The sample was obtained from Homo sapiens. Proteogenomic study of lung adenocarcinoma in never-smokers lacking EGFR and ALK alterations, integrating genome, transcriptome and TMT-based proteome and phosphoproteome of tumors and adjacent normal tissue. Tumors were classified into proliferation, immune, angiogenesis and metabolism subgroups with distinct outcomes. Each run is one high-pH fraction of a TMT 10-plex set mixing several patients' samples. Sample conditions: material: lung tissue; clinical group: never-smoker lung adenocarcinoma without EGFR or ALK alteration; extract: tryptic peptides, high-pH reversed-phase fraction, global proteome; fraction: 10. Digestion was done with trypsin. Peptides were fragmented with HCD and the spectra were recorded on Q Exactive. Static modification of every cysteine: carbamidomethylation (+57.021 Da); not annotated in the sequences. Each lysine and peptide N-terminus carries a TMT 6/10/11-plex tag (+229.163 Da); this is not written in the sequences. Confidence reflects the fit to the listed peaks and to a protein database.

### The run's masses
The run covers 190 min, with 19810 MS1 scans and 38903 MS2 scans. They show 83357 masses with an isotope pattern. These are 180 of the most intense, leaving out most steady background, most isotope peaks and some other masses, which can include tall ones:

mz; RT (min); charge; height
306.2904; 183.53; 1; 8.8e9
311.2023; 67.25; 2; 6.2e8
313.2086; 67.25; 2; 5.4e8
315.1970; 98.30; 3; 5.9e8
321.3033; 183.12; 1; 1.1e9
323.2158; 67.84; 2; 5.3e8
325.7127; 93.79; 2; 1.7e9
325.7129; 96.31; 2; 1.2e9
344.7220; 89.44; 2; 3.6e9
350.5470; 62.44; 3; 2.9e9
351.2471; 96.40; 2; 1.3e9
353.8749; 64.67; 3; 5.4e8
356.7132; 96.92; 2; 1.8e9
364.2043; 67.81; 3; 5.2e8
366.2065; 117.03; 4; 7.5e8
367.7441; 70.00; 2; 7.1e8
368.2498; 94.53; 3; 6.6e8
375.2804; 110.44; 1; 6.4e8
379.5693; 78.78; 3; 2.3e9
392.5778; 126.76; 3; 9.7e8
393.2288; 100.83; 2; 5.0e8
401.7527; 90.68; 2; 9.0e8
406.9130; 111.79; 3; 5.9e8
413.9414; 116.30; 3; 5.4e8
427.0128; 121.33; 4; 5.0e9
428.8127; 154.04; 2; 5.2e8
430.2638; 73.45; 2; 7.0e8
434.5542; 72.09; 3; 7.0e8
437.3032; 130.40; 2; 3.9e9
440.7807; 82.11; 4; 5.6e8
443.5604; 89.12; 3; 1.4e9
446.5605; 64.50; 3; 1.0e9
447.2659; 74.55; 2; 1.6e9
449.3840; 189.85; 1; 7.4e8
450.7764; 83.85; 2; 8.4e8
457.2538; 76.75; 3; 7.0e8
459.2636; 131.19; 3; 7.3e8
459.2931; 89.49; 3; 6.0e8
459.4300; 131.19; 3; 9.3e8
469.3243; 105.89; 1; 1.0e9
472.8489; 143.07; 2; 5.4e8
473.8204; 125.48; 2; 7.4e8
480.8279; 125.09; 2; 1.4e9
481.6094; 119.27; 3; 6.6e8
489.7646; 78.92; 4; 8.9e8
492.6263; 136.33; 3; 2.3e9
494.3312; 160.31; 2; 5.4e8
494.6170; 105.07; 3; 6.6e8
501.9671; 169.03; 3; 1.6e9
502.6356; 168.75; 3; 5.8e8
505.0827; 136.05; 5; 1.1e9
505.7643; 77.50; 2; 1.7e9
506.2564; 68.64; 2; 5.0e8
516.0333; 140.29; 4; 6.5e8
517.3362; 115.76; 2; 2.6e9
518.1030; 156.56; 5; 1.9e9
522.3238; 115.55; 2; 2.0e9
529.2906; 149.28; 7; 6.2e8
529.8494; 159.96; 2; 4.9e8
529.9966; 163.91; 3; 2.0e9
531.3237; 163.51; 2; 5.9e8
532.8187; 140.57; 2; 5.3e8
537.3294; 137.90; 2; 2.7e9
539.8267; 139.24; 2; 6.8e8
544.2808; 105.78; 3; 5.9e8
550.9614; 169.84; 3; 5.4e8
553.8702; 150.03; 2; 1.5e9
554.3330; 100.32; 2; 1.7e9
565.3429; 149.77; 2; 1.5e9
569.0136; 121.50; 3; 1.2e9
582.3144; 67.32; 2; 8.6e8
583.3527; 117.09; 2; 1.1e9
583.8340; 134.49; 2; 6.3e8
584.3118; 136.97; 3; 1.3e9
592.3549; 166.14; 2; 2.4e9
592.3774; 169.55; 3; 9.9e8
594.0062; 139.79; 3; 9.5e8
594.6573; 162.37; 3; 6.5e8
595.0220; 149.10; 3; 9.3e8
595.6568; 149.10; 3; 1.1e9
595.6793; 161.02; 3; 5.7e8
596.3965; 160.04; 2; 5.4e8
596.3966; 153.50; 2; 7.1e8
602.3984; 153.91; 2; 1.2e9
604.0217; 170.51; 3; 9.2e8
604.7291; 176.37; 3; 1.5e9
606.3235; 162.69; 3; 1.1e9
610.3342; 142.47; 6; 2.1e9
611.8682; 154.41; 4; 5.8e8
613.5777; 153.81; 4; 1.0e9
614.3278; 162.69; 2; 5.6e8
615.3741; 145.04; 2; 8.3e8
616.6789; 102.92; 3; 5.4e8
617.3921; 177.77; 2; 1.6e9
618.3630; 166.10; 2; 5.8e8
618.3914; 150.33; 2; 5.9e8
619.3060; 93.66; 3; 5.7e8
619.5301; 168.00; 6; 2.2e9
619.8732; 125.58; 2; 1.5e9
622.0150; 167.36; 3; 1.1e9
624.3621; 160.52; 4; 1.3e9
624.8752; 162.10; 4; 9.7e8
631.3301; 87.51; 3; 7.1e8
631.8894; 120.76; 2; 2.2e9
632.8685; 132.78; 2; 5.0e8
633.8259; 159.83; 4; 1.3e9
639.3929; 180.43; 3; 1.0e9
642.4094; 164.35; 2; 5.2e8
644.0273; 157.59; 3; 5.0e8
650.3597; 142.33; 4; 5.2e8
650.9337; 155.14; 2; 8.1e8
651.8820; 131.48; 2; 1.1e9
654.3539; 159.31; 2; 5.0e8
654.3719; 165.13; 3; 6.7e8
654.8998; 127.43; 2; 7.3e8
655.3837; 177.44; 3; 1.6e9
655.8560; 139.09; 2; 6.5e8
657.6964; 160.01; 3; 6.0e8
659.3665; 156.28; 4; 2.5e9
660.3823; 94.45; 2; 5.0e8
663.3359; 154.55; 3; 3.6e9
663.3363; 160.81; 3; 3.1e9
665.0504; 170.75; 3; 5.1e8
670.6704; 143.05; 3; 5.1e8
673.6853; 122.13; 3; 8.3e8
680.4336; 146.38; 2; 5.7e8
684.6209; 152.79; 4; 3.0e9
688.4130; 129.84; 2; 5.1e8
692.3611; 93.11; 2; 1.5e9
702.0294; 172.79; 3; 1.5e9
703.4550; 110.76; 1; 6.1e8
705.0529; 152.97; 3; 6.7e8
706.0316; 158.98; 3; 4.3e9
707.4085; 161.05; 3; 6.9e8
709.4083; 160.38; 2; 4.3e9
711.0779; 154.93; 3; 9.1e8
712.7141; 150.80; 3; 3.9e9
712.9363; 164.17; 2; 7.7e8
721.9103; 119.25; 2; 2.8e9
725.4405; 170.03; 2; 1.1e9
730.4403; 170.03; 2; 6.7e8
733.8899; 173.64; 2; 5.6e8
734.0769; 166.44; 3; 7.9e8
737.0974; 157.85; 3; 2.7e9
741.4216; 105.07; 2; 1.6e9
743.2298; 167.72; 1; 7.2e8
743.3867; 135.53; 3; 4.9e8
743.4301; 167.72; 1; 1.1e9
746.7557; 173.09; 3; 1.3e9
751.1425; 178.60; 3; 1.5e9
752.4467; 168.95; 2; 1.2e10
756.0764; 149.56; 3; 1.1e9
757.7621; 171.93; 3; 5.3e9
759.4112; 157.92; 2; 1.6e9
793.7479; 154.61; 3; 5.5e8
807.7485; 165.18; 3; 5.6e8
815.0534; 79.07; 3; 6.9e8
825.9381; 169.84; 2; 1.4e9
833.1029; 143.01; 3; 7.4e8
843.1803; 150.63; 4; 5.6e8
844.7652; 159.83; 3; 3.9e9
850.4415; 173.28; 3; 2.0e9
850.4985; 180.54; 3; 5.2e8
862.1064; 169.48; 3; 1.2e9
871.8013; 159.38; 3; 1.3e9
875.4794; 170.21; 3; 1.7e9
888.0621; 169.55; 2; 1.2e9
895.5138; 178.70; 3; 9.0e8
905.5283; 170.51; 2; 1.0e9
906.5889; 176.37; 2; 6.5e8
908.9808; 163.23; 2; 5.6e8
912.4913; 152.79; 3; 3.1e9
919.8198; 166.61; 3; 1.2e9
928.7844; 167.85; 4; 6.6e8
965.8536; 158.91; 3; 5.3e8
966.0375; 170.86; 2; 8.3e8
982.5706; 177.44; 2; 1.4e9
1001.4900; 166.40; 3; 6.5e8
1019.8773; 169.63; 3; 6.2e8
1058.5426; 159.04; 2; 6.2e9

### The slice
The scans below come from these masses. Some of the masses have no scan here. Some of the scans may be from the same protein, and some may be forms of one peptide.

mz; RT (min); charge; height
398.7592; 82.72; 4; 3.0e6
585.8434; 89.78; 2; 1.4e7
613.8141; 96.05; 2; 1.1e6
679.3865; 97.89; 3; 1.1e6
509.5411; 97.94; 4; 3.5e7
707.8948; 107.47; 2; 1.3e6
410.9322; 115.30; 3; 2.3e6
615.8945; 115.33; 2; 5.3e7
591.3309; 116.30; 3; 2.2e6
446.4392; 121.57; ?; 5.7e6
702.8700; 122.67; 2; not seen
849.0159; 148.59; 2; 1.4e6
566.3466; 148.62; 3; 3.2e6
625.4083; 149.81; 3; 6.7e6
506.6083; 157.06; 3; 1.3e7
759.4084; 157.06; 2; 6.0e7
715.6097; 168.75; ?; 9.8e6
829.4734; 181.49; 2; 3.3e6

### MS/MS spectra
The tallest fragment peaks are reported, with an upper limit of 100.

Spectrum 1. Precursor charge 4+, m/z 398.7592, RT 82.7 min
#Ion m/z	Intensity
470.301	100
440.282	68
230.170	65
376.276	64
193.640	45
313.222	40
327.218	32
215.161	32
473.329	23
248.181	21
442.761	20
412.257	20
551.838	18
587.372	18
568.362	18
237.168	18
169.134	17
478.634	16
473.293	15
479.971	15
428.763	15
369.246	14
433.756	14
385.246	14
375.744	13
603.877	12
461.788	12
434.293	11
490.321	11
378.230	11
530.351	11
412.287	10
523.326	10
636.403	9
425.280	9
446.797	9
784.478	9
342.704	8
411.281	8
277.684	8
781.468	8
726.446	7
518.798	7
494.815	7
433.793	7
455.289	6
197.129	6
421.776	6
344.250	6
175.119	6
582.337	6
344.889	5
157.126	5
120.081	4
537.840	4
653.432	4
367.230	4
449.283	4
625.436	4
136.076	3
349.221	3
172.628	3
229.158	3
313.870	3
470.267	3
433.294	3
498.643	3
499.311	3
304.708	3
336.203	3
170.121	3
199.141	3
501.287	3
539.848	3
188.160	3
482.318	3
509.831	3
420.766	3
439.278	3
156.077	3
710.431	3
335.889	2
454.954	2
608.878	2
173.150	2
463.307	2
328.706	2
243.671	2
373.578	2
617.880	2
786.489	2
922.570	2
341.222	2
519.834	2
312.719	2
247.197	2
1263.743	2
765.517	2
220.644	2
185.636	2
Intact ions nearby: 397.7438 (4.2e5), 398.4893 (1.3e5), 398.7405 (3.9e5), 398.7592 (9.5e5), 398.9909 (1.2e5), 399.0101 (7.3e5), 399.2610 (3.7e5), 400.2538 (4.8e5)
Assignments:
m/z 376.276: y1 +K
m/z 473.329: y2 +P
m/z 237.168: y2++
m/z 530.351: y3 +G
m/z 587.372: y4 +G
m/z 421.776: y6++ +VR
m/z 470.301: y7++ +P
m/z 313.870: y7+++
m/z 519.834: y8++ +V
m/z 568.362: y9++ +P
m/z 603.877: y10++ +A
m/z 193.640: b1++ +R
m/z 229.158: b2++ +A
m/z 277.684: b3++ +P
m/z 653.432: b4 +V
m/z 327.218: b4++
m/z 375.744: b5++ +P
m/z 425.280: b6++ +V
m/z 335.889: b7+++ +R
m/z 608.878: b10++ +GGP
m/z 726.446: y5-NH3
m/z 922.570: y7-NH3
m/z 461.788: y7-NH3++
m/z 440.282: b2-NH3
m/z 220.644: b2-NH3++
m/z 636.403: b4-NH3
m/z 367.230: b5-NH3++
m/z 494.815: b7-NH3++
m/z 523.326: b8-NH3++
m/z 551.838: b9-NH3++
m/z 625.436: a4
m/z 169.134: int. PV-CO
m/z 197.129: int. PV
m/z 230.170: cleaved tag
Best match: RAPVPVRGGPK (0.99)
From: Interleukin enhancer-binding factor 3 (ILF3, Q12906)

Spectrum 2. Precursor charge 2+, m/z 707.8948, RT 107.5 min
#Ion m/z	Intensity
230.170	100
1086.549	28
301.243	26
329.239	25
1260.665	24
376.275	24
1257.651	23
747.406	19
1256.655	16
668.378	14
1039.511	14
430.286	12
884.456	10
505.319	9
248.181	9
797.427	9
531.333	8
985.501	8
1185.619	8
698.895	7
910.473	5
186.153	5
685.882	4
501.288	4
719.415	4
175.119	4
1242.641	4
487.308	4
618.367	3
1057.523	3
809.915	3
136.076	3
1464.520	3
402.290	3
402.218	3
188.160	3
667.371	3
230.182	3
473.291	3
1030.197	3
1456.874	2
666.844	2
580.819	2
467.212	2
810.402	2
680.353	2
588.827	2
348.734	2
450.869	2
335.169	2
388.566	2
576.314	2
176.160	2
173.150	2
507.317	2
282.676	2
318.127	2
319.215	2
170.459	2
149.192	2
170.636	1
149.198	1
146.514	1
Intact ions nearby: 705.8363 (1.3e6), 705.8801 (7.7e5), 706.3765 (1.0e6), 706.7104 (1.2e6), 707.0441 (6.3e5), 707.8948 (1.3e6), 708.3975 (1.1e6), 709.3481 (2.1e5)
Assignments:
m/z 376.275: y1 +K
m/z 505.319: y2 +E
m/z 668.378: y3 +Y
m/z 797.427: y4 +E
m/z 884.456: y5 +S
m/z 985.501: y6 +T
m/z 1086.549: y7 +T
m/z 329.239: b1 +V
m/z 430.286: b2 +T
m/z 531.333: b3 +T
m/z 618.367: b4 +S
m/z 747.406: b5 +E
m/z 910.473: b6 +Y
m/z 1039.511: b7 +E
m/z 487.308: y2-H2O
m/z 301.243: a1
m/z 402.290: a2
m/z 719.415: a5
m/z 698.895: precursor-H2O++
m/z 318.127: int. TSE
m/z 136.076: Imm-Y
m/z 230.170: cleaved tag
Best match: VTTSEYEK (0.99)
From: 60 kDa heat shock protein, mitochondrial (HSPD1, P10809)

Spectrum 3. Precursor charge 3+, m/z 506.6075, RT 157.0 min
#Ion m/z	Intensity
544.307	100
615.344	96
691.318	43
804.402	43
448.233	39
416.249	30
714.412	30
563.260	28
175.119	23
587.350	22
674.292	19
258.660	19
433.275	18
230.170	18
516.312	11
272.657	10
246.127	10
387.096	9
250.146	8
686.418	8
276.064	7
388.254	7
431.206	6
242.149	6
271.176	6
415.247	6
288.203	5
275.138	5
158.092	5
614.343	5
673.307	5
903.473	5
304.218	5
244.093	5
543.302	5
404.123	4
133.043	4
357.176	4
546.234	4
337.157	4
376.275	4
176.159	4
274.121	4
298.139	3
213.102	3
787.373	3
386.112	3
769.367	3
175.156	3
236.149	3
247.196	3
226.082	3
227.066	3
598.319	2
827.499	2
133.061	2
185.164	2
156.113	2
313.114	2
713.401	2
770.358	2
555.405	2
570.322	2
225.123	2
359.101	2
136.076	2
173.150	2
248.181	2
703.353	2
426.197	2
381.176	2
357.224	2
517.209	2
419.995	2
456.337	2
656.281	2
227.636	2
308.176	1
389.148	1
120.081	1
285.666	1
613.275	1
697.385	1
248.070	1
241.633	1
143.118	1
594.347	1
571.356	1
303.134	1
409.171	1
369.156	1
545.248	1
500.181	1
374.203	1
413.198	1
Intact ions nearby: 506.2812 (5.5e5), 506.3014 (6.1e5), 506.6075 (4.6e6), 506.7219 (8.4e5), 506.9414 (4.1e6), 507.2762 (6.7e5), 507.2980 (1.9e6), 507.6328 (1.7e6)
Assignments:
m/z 175.119: y1 +R
m/z 288.203: y2 +I
m/z 448.233: y3 +C
m/z 563.260: y4 +D
m/z 691.318: y5 +Q
m/z 804.402: y6 +L
m/z 903.473: y7 +V
m/z 416.249: b1 +W
m/z 544.307: b2 +Q
m/z 615.344: b3 +A
m/z 714.412: b4 +V
m/z 827.499: b5 +L
m/z 158.092: y1-NH3
m/z 271.176: y2-NH3
m/z 431.206: y3-NH3
m/z 545.248: y4-H2O
m/z 546.234: y4-NH3
m/z 673.307: y5-H2O
m/z 674.292: y5-NH3
m/z 337.157: y5-H2O++
m/z 787.373: y6-NH3
m/z 598.319: b3-NH3
m/z 697.385: b4-NH3
m/z 388.254: a1
m/z 516.312: a2
m/z 587.350: a3
m/z 686.418: a4
m/z 242.149: int. LQ
m/z 244.093: int. QD
m/z 246.127: int. CI-CO
m/z 248.070: int. DC-CO
m/z 274.121: int. CI
m/z 276.064: int. DC
m/z 357.176: int. LQD
m/z 389.148: int. DCI
m/z 404.123: int. QDC
m/z 517.209: int. LQDC
m/z 133.043: Imm-C(cam)
m/z 230.170: cleaved tag
Best match: WQAVLQDCIR (0.99)
From: Protein Niban 2 (NIBAN2, Q96TA1)

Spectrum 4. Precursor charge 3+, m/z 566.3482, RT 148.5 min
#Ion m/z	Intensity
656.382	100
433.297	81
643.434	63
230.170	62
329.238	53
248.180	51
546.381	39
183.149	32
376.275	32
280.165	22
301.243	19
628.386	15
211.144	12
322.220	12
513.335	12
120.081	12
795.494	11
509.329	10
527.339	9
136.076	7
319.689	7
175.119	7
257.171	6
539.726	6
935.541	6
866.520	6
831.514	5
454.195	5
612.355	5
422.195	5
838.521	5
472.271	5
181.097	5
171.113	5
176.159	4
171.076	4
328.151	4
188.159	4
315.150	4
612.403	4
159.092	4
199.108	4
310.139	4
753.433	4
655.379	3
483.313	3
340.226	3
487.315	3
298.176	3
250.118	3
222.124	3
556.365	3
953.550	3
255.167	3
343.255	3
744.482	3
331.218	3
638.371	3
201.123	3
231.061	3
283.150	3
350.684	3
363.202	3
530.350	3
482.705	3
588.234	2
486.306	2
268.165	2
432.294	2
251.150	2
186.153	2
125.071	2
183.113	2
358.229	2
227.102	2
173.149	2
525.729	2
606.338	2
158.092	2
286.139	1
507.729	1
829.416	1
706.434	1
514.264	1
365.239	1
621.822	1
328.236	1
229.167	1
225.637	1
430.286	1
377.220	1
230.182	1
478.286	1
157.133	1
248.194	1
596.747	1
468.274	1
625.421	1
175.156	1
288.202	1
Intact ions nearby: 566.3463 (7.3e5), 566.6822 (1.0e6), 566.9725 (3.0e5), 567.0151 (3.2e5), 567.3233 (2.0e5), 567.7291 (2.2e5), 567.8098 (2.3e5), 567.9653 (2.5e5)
Assignments:
m/z 376.275: y1 +K
m/z 433.297: y2 +G
m/z 546.381: y3 +L
m/z 643.434: y4 +P
m/z 322.220: y4++
m/z 744.482: y5 +T
m/z 831.514: y6 +S
m/z 329.238: b1 +V
m/z 527.339: b3 +PT
m/z 656.382: b4 +E
m/z 753.433: b5 +P
m/z 866.520: b6 +L
m/z 953.550: b7 +S
m/z 625.421: y4-H2O
m/z 509.329: b3-H2O
m/z 638.371: b4-H2O
m/z 935.541: b7-H2O
m/z 301.243: a1
m/z 628.386: a4
m/z 838.521: a6
m/z 171.113: int. LG
m/z 181.097: int. PT-H2O
m/z 183.113: int. LS-H2O
m/z 183.149: int. PL-CO
m/z 199.108: int. PT
m/z 201.123: int. LS
m/z 211.144: int. PL
m/z 227.102: int. EP
m/z 268.165: int. PLG
m/z 280.165: int. PLS-H2O
m/z 286.139: int. STP
m/z 298.176: int. PLS
m/z 310.139: int. PTE-H2O
m/z 328.151: int. PTE
m/z 230.170: cleaved tag
Best match: VPTEPLSTPLGK (0.99)
From: V-set and immunoglobulin domain-containing protein 2 (VSIG2, Q96IQ7)

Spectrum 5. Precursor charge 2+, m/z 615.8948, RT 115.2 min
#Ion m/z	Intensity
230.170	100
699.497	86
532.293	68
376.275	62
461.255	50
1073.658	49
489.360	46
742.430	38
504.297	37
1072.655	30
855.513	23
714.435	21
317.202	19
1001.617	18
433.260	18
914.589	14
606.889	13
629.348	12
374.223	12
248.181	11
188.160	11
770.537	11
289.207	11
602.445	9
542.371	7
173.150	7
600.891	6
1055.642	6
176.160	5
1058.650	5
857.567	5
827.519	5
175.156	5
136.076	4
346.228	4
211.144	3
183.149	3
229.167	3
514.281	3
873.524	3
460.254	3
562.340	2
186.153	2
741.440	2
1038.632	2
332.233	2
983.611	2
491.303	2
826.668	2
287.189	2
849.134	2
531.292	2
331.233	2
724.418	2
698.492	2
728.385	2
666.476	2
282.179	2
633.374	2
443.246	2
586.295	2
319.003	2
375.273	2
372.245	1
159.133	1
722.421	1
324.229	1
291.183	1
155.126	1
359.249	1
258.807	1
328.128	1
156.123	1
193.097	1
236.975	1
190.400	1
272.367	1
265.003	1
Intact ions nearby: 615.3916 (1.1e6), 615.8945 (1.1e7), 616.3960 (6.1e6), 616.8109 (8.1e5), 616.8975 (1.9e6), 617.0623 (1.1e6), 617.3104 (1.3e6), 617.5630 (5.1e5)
Assignments:
m/z 376.275: y1 +K
m/z 489.360: y2 +L
m/z 602.445: y3 +I
m/z 699.497: y4 +P
m/z 770.537: y5 +A
m/z 857.567: y6 +S
m/z 914.589: y7 +G
m/z 317.202: b1 +S
m/z 374.223: b2 +G
m/z 461.255: b3 +S
m/z 532.293: b4 +A
m/z 629.348: b5 +P
m/z 742.430: b6 +I
m/z 855.513: b7 +L
m/z 359.249: y1-NH3
m/z 443.246: b3-H2O
m/z 514.281: b4-H2O
m/z 724.418: b6-H2O
m/z 289.207: a1
m/z 346.228: a2
m/z 433.260: a3
m/z 504.297: a4
m/z 714.435: a6
m/z 827.519: a7
m/z 606.889: precursor-H2O++
m/z 183.149: int. PI-CO
m/z 211.144: int. PI
m/z 282.179: int. API
m/z 324.229: int. PIL
m/z 230.170: cleaved tag
Best match: SGSAPILK (0.99)
From: Protein Niban 2 (NIBAN2, Q96TA1)

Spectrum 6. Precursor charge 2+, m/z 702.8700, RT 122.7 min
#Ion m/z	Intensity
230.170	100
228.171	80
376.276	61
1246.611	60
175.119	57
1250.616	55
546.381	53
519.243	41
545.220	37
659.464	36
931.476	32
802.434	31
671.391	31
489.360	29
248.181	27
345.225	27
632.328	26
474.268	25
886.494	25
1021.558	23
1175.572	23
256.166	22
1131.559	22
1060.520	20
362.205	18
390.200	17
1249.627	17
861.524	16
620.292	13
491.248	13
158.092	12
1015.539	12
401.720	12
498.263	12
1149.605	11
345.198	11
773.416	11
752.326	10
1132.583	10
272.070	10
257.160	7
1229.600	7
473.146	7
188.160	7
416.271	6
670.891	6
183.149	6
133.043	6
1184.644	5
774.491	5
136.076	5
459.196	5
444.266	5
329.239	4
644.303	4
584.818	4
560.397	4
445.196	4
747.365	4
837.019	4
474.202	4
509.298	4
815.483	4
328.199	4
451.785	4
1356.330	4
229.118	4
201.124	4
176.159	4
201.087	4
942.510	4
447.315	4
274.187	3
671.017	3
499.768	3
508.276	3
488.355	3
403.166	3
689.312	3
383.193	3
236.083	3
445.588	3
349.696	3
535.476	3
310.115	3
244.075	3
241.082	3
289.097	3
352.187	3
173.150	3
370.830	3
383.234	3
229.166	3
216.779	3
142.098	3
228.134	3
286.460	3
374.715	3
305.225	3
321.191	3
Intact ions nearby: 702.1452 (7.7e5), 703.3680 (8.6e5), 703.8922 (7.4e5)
Assignments:
m/z 175.119: y1 +R
m/z 274.187: y2 +V
m/z 345.225: y3 +A
m/z 474.268: y4 +E
m/z 773.416: y7 +AVE
m/z 886.494: y8 +I
m/z 1015.539: y9 +E
m/z 508.276: y9++
m/z 390.200: b1 +C
m/z 519.243: b2 +E
m/z 632.328: b3 +I
m/z 802.434: b5 +AV
m/z 931.476: b6 +E
m/z 1060.520: b7 +E
m/z 1131.559: b8 +A
m/z 158.092: y1-NH3
m/z 257.160: y2-NH3
m/z 328.199: y3-NH3
m/z 362.205: a1
m/z 491.248: a2
m/z 133.043: Imm-C(cam)
m/z 230.170: cleaved tag
Best match: CEIAVEEAVR (0.99)
From: Electron transfer flavoprotein subunit beta (ETFB, P38117)

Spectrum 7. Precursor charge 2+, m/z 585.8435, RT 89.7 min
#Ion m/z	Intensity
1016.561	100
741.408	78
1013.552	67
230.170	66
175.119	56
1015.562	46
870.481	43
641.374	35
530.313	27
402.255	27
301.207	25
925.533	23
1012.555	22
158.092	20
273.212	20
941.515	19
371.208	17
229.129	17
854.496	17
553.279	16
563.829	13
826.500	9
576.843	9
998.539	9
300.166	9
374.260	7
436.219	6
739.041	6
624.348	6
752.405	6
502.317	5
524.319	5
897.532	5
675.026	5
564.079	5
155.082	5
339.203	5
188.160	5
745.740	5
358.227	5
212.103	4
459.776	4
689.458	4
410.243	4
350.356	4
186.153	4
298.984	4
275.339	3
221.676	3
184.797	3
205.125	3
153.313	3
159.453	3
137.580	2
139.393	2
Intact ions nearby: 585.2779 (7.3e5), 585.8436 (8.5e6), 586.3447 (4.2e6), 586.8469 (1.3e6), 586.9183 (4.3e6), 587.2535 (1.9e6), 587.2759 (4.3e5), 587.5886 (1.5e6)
Assignments:
m/z 175.119: y1 +R
m/z 641.374: y7
m/z 870.481: y9 +TQ
m/z 301.207: b1 +A
m/z 402.255: b2 +T
m/z 530.313: b3 +Q
m/z 741.408: b6 +GPG
m/z 854.496: b7 +L
m/z 925.533: b8 +A
m/z 158.092: y1-NH3
m/z 229.129: y2-NH3
m/z 300.166: y3-NH3
m/z 624.348: y7-NH3
m/z 752.405: y8-NH3
m/z 273.212: a1
m/z 374.260: a2
m/z 502.317: a3
m/z 826.500: a7
m/z 897.532: a8
m/z 576.843: precursor-H2O++
m/z 155.082: int. GP
m/z 212.103: int. GPG
m/z 339.203: int. PGLA
m/z 410.243: int. PGLAA
m/z 230.170: cleaved tag
Best match: ATQGPGLAAR (0.99)
From: LEM domain-containing protein 2 (LEMD2, Q8NC56)

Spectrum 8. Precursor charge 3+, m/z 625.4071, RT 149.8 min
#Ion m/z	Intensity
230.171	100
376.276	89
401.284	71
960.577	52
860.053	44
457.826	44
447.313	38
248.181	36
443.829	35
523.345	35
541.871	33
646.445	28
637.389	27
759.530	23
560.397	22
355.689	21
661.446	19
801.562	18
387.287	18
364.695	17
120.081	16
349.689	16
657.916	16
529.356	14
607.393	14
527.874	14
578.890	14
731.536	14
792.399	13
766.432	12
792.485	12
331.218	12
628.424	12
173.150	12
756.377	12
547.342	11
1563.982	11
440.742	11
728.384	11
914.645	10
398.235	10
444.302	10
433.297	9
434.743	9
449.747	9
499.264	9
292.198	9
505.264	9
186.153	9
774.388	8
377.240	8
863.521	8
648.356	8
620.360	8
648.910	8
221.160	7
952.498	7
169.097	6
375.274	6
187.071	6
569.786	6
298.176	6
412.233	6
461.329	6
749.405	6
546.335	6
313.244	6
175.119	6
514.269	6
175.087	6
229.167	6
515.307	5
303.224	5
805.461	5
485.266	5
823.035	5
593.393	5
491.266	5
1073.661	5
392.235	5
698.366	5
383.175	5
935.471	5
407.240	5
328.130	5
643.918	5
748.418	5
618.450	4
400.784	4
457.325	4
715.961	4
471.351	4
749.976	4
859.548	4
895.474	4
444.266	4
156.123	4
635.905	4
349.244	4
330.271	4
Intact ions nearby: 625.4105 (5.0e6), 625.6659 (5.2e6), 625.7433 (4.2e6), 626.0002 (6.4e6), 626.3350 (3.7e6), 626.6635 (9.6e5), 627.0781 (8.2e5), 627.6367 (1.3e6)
Assignments:
m/z 376.276: y1 +K
m/z 447.313: y2 +A
m/z 560.397: y3 +I
m/z 661.446: y4 +T
m/z 792.485: y5 +M
m/z 863.521: y6 +A
m/z 960.577: y7 +P
m/z 1073.661: y8 +I
m/z 715.961: y9++ +K
m/z 331.218: b1 +T
m/z 444.302: b2 +L
m/z 801.562: b3 +K
m/z 401.284: b3++
m/z 914.645: b4 +I
m/z 457.826: b4++
m/z 541.871: b6++ +PA
m/z 607.393: b7++ +M
m/z 657.916: b8++ +T
m/z 749.976: b10++ +IA
m/z 648.910: b8-H2O++
m/z 303.224: a1
m/z 514.269: int. PAMTI
m/z 230.171: cleaved tag
Best match: TLKIPAMTIAK (0.99)
From: 60 kDa heat shock protein, mitochondrial (HSPD1, P10809)

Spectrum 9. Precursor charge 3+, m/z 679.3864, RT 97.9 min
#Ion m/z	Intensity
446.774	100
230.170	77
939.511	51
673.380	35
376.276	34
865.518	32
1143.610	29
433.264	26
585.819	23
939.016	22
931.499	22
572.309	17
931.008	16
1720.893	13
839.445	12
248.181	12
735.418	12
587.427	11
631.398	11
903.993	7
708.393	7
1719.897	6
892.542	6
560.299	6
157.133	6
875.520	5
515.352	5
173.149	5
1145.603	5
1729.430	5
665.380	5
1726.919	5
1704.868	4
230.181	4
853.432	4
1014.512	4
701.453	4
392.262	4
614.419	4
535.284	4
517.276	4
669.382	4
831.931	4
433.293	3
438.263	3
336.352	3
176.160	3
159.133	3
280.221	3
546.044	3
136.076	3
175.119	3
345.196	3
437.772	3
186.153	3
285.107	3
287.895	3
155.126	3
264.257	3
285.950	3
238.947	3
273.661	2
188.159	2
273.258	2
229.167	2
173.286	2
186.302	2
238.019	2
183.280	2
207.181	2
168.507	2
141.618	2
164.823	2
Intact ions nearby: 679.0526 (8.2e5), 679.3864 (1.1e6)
Assignments:
m/z 376.276: y1 +K
m/z 892.542: y6
m/z 446.774: y6++
m/z 585.819: y8++ +YD
m/z 587.427: b1 +K
m/z 865.518: b3 +YD
m/z 433.264: b3++
m/z 1143.610: b5 +YD
m/z 572.309: b5++
m/z 515.352: y2-NH3
m/z 614.419: y3-NH3
m/z 701.453: y4-NH3
m/z 875.520: y6-NH3
m/z 437.772: y6-H2O++
m/z 438.263: y6-NH3++
m/z 673.380: precursor-NH3+++
m/z 136.076: Imm-Y
m/z 230.170: cleaved tag
Best match: KYDYDSSSVRK at M+1 (0.55)
From: Protein Niban 2 (NIBAN2, Q96TA1), if the peptide is right

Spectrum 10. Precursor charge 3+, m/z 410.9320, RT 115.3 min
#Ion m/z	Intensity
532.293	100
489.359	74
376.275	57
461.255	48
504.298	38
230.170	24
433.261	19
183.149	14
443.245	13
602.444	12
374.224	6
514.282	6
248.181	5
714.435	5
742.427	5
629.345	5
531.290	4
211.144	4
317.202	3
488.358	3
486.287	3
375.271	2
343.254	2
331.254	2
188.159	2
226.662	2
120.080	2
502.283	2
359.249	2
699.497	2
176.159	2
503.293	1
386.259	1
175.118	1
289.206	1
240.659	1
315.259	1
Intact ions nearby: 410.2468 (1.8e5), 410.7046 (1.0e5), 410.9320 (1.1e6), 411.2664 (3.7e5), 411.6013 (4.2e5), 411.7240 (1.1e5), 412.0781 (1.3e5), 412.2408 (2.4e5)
Same neutral mass as scan 5, at another charge and at about the same time. The peaks in common include scan 5's b3, b4, b5, b6, y1, y2, y3 and y4.
Assignments:
m/z 376.275: y1 +K
m/z 489.359: y2 +L
m/z 602.444: y3 +I
m/z 699.497: y4 +P
m/z 317.202: b1 +S
m/z 374.224: b2 +G
m/z 461.255: b3 +S
m/z 532.293: b4 +A
m/z 629.345: b5 +P
m/z 742.427: b6 +I
m/z 359.249: y1-NH3
m/z 443.245: b3-H2O
m/z 514.282: b4-H2O
m/z 289.206: a1
m/z 433.261: a3
m/z 504.298: a4
m/z 714.435: a6
m/z 183.149: int. PI-CO
m/z 211.144: int. PI
m/z 230.170: cleaved tag
Best match: SGSAPILK (0.99)
From: Protein Niban 2 (NIBAN2, Q96TA1)

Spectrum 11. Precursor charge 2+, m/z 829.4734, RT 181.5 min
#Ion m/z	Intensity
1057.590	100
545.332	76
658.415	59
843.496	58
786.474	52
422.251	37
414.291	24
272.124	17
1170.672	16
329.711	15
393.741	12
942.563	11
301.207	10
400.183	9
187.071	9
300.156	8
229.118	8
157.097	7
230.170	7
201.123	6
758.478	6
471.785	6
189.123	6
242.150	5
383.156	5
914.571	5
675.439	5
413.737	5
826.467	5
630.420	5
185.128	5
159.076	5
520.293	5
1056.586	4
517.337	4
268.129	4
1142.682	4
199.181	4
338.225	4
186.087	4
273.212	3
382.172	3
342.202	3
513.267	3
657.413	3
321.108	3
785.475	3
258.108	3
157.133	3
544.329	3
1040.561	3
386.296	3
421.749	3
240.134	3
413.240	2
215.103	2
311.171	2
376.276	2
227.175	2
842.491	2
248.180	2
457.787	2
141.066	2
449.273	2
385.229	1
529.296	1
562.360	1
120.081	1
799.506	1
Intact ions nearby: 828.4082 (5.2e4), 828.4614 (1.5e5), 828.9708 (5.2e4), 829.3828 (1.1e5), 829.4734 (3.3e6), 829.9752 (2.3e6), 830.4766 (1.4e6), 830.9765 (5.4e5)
Assignments:
m/z 189.123: y2 +AV
m/z 301.207: b1 +A
m/z 414.291: b2 +L
m/z 545.332: b3 +M
m/z 658.415: b4 +L
m/z 786.474: b5 +Q
m/z 843.496: b6 +G
m/z 942.563: b7 +V
m/z 1057.590: b8 +D
m/z 1170.672: b9 +L
m/z 826.467: b6-NH3
m/z 1040.561: b8-NH3
m/z 273.212: a1
m/z 386.296: a2
m/z 517.337: a3
m/z 630.420: a4
m/z 758.478: a5
m/z 914.571: a7
m/z 1142.682: a9
m/z 157.097: int. GV
m/z 157.133: int. LA-CO
m/z 159.076: int. AD-CO
m/z 185.128: int. LA
m/z 186.087: int. QG
m/z 187.071: int. AD
m/z 199.181: int. LL-CO
m/z 201.123: int. DL-CO
m/z 215.103: int. VD
m/z 227.175: int. LL
m/z 229.118: int. DL
m/z 242.150: int. LQ
m/z 258.108: int. ADA
m/z 272.124: int. GVD
m/z 300.156: int. LAD
m/z 342.202: int. DLL
m/z 400.183: int. QGVD
m/z 413.240: int. DLLA
m/z 230.170: cleaved tag
Best match: ALMLQGVDLLADAV (0.99)
From: 60 kDa heat shock protein, mitochondrial (HSPD1, P10809)

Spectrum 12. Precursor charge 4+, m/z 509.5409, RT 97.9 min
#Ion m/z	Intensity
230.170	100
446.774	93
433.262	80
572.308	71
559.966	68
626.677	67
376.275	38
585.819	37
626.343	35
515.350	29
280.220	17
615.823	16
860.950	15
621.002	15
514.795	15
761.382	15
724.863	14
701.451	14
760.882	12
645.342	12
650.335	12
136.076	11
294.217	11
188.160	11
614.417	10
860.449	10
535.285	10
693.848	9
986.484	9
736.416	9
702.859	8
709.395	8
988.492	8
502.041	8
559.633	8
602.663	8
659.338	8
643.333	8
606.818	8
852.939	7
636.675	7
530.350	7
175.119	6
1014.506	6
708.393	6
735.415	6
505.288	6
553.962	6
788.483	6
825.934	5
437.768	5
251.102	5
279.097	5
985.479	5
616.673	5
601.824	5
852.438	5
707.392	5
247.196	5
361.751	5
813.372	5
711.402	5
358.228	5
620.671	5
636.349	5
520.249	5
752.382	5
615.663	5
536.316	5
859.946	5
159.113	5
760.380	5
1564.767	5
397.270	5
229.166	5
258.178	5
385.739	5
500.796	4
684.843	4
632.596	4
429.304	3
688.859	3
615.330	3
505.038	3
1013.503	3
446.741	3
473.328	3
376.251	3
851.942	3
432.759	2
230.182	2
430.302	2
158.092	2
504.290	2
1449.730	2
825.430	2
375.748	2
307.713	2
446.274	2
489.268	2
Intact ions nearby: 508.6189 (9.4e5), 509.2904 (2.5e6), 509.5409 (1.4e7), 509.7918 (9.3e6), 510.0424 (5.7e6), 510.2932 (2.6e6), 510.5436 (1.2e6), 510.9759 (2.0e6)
Assignments:
m/z 376.275: y1 +K
m/z 446.774: y6++
m/z 504.290: y7++ +D
m/z 585.819: y8++ +Y
m/z 643.333: y9++ +D
m/z 724.863: y10++ +Y
m/z 294.217: b1++ +K
m/z 375.748: b2++ +Y
m/z 433.262: b3++ +D
m/z 514.795: b4++ +Y
m/z 572.308: b5++ +D
m/z 615.823: b6++ +S
m/z 659.338: b7++ +S
m/z 702.859: b8++ +S
m/z 752.382: b9++ +V
m/z 553.962: b10+++ +R
m/z 515.350: y2-NH3
m/z 258.178: y2-NH3++
m/z 614.417: y3-NH3
m/z 307.713: y3-NH3++
m/z 701.451: y4-NH3
m/z 788.483: y5-NH3
m/z 437.768: y6-H2O++
m/z 606.818: b6-H2O++
m/z 650.335: b7-H2O++
m/z 693.848: b8-H2O++
m/z 505.038: precursor-H2O++++
m/z 505.288: precursor-NH3++++
m/z 251.102: int. YD-CO
m/z 279.097: int. YD
m/z 136.076: Imm-Y
m/z 230.170: cleaved tag
Best match: KYDYDSSSVRK (0.99)
From: Protein Niban 2 (NIBAN2, Q96TA1)

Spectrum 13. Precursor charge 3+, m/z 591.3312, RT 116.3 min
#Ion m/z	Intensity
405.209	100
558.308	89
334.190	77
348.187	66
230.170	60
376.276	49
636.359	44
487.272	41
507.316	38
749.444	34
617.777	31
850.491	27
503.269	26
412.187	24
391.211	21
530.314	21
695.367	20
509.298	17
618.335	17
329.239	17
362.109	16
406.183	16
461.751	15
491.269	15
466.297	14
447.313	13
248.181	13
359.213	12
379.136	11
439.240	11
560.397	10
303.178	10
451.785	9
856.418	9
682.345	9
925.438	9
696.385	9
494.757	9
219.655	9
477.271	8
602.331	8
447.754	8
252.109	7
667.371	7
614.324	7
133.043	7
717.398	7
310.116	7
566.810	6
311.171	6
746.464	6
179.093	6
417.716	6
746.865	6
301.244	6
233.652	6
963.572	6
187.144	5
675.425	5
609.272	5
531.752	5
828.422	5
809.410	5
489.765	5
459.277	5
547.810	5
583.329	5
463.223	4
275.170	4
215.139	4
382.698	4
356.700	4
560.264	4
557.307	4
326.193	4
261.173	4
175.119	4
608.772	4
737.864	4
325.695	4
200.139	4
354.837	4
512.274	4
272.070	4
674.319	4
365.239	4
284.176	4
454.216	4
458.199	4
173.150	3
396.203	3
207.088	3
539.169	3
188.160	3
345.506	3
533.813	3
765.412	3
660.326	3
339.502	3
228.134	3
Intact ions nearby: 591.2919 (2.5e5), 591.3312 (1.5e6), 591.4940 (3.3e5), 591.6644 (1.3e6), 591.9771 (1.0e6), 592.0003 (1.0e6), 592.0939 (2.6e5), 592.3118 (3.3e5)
Assignments:
m/z 376.276: y1 +K
m/z 507.316: y2 +M
m/z 636.359: y3 +E
m/z 749.444: y4 +I
m/z 850.491: y5 +T
m/z 963.572: y6 +L
m/z 359.213: b1 +E
m/z 487.272: b2 +Q
m/z 558.308: b3 +A
m/z 695.367: b4 +H
m/z 348.187: b4++
m/z 809.410: b5 +N
m/z 405.209: b5++
m/z 461.751: b6++ +L
m/z 512.274: b7++ +T
m/z 396.203: b5-H2O++
m/z 503.269: b7-H2O++
m/z 459.277: a2
m/z 530.314: a3
m/z 667.371: a4
m/z 187.144: int. LT-CO
m/z 200.139: int. NL-CO
m/z 215.139: int. LT
m/z 228.134: int. NL
m/z 252.109: int. HN
m/z 230.170: cleaved tag
Best match: EQAHNLTIEMK (0.99)
From: Uveal autoantigen with coiled-coil domains and ankyrin repeats (UACA, Q9BZF9)

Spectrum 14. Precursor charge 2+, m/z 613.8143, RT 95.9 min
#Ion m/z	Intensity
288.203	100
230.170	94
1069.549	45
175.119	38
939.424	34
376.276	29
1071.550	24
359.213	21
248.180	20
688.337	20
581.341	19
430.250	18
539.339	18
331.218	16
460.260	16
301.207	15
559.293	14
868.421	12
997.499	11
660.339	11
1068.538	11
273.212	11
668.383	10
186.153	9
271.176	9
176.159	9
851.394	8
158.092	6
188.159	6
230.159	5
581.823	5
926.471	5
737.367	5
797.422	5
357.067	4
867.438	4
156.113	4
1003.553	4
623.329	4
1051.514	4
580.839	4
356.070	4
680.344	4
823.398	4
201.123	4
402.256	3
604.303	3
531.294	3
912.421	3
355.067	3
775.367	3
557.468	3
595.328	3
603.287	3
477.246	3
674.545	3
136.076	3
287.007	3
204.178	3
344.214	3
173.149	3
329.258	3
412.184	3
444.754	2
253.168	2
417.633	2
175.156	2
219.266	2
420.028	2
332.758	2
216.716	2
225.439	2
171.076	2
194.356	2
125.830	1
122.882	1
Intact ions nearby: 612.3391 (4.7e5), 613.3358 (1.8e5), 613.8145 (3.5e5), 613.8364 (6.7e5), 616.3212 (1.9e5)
Assignments:
m/z 175.119: y1 +R
m/z 288.203: y2 +L
m/z 604.303: y6
m/z 868.421: y8 +TY
m/z 359.213: b1 +E
m/z 460.260: b2 +T
m/z 623.329: b3 +Y
m/z 680.344: b4 +G
m/z 737.367: b5 +G
m/z 939.424: b7 +SD
m/z 158.092: y1-NH3
m/z 271.176: y2-NH3
m/z 851.394: y8-NH3
m/z 331.218: a1
m/z 595.328: a3
m/z 136.076: Imm-Y
m/z 230.170: cleaved tag
Best match: ETYGGSDLR (0.99)
From: V-set and immunoglobulin domain-containing protein 2 (VSIG2, Q96IQ7)

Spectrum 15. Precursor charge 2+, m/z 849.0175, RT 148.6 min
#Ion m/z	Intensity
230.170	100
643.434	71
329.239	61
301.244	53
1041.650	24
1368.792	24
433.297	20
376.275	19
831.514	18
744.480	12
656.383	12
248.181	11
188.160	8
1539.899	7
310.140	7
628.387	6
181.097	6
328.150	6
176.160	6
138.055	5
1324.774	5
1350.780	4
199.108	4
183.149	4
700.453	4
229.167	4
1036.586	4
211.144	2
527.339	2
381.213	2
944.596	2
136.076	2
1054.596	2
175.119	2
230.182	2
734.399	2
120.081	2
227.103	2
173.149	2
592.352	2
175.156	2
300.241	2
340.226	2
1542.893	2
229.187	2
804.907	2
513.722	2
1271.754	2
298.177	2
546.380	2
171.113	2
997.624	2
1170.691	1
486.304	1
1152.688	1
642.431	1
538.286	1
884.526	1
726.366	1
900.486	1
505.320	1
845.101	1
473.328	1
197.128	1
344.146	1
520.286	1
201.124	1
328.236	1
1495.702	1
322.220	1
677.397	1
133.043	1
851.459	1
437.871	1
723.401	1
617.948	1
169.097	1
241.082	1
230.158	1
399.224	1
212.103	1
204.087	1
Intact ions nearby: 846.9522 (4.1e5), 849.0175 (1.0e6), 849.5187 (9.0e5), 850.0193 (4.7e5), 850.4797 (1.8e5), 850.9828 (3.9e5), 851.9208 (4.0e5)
Same neutral mass as scan 4, in a different charge state and at about the same time. Recurring here: scan 4's b3, b4, y1, y2, y3, y4, y5 and y6.
Assignments:
m/z 376.275: y1 +K
m/z 433.297: y2 +G
m/z 546.380: y3 +L
m/z 643.434: y4 +P
m/z 744.480: y5 +T
m/z 831.514: y6 +S
m/z 944.596: y7 +L
m/z 1041.650: y8 +P
m/z 1170.691: y9 +E
m/z 1368.792: y11 +PT
m/z 329.239: b1 +V
m/z 527.339: b3 +PT
m/z 656.383: b4 +E
m/z 1054.596: b8
m/z 1152.688: y9-H2O
m/z 1350.780: y11-H2O
m/z 1036.586: b8-H2O
m/z 301.244: a1
m/z 628.387: a4
m/z 171.113: int. LG
m/z 181.097: int. PT-H2O
m/z 183.149: int. PL-CO
m/z 199.108: int. PT
m/z 201.124: int. LS
m/z 211.144: int. PL
m/z 227.103: int. EP
m/z 298.177: int. PLS
m/z 310.140: int. PTE-H2O
m/z 328.150: int. PTE
m/z 399.224: int. PLST
m/z 538.286: int. PTEPL
m/z 230.170: cleaved tag
Best match: VPTEPLSTPLGK (0.99)
From: V-set and immunoglobulin domain-containing protein 2 (VSIG2, Q96IQ7)

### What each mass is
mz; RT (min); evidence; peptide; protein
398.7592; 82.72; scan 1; RAPVPVRGGPK; ILF3
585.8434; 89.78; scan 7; ATQGPGLAAR; LEMD2
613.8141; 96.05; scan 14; ETYGGSDLR; VSIG2
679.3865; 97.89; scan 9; KYDYDSSSVRK at M+1 (uncertain); NIBAN2, if the peptide is right
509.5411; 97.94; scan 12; KYDYDSSSVRK; NIBAN2
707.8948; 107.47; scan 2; VTTSEYEK; HSPD1
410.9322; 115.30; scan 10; SGSAPILK; NIBAN2
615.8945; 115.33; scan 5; SGSAPILK; NIBAN2
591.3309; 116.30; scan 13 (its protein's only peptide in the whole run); EQAHNLTIEMK; UACA (rests on one peptide)
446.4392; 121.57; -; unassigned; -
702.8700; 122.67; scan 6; CEIAVEEAVR; ETFB
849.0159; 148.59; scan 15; VPTEPLSTPLGK; VSIG2
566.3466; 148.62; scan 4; VPTEPLSTPLGK; VSIG2
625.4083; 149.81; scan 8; TLKIPAMTIAK; HSPD1
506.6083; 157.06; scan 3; WQAVLQDCIR; NIBAN2
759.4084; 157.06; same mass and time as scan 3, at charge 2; WQAVLQDCIR; NIBAN2
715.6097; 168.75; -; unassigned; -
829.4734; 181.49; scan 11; ALMLQGVDLLADAV; HSPD1

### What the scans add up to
- Scans 2, 8 and 11: 3 peptides of 60 kDa heat shock protein, mitochondrial (HSPD1, P10809). These scans cover residues 38-51, 380-387 and 471-481 of its 573 residues.
- Scans 3, 5, 10 and 12: 3 peptides of Protein Niban 2 (NIBAN2, Q96TA1). These scans cover residues 146-153, 183-192 and 479-489 of its 746 residues. Scan 9 may belong here too.
- Scans 4, 14 and 15: 2 peptides of V-set and immunoglobulin domain-containing protein 2 (VSIG2, Q96IQ7). These scans cover residues 28-39 and 276-284 of its 327 residues.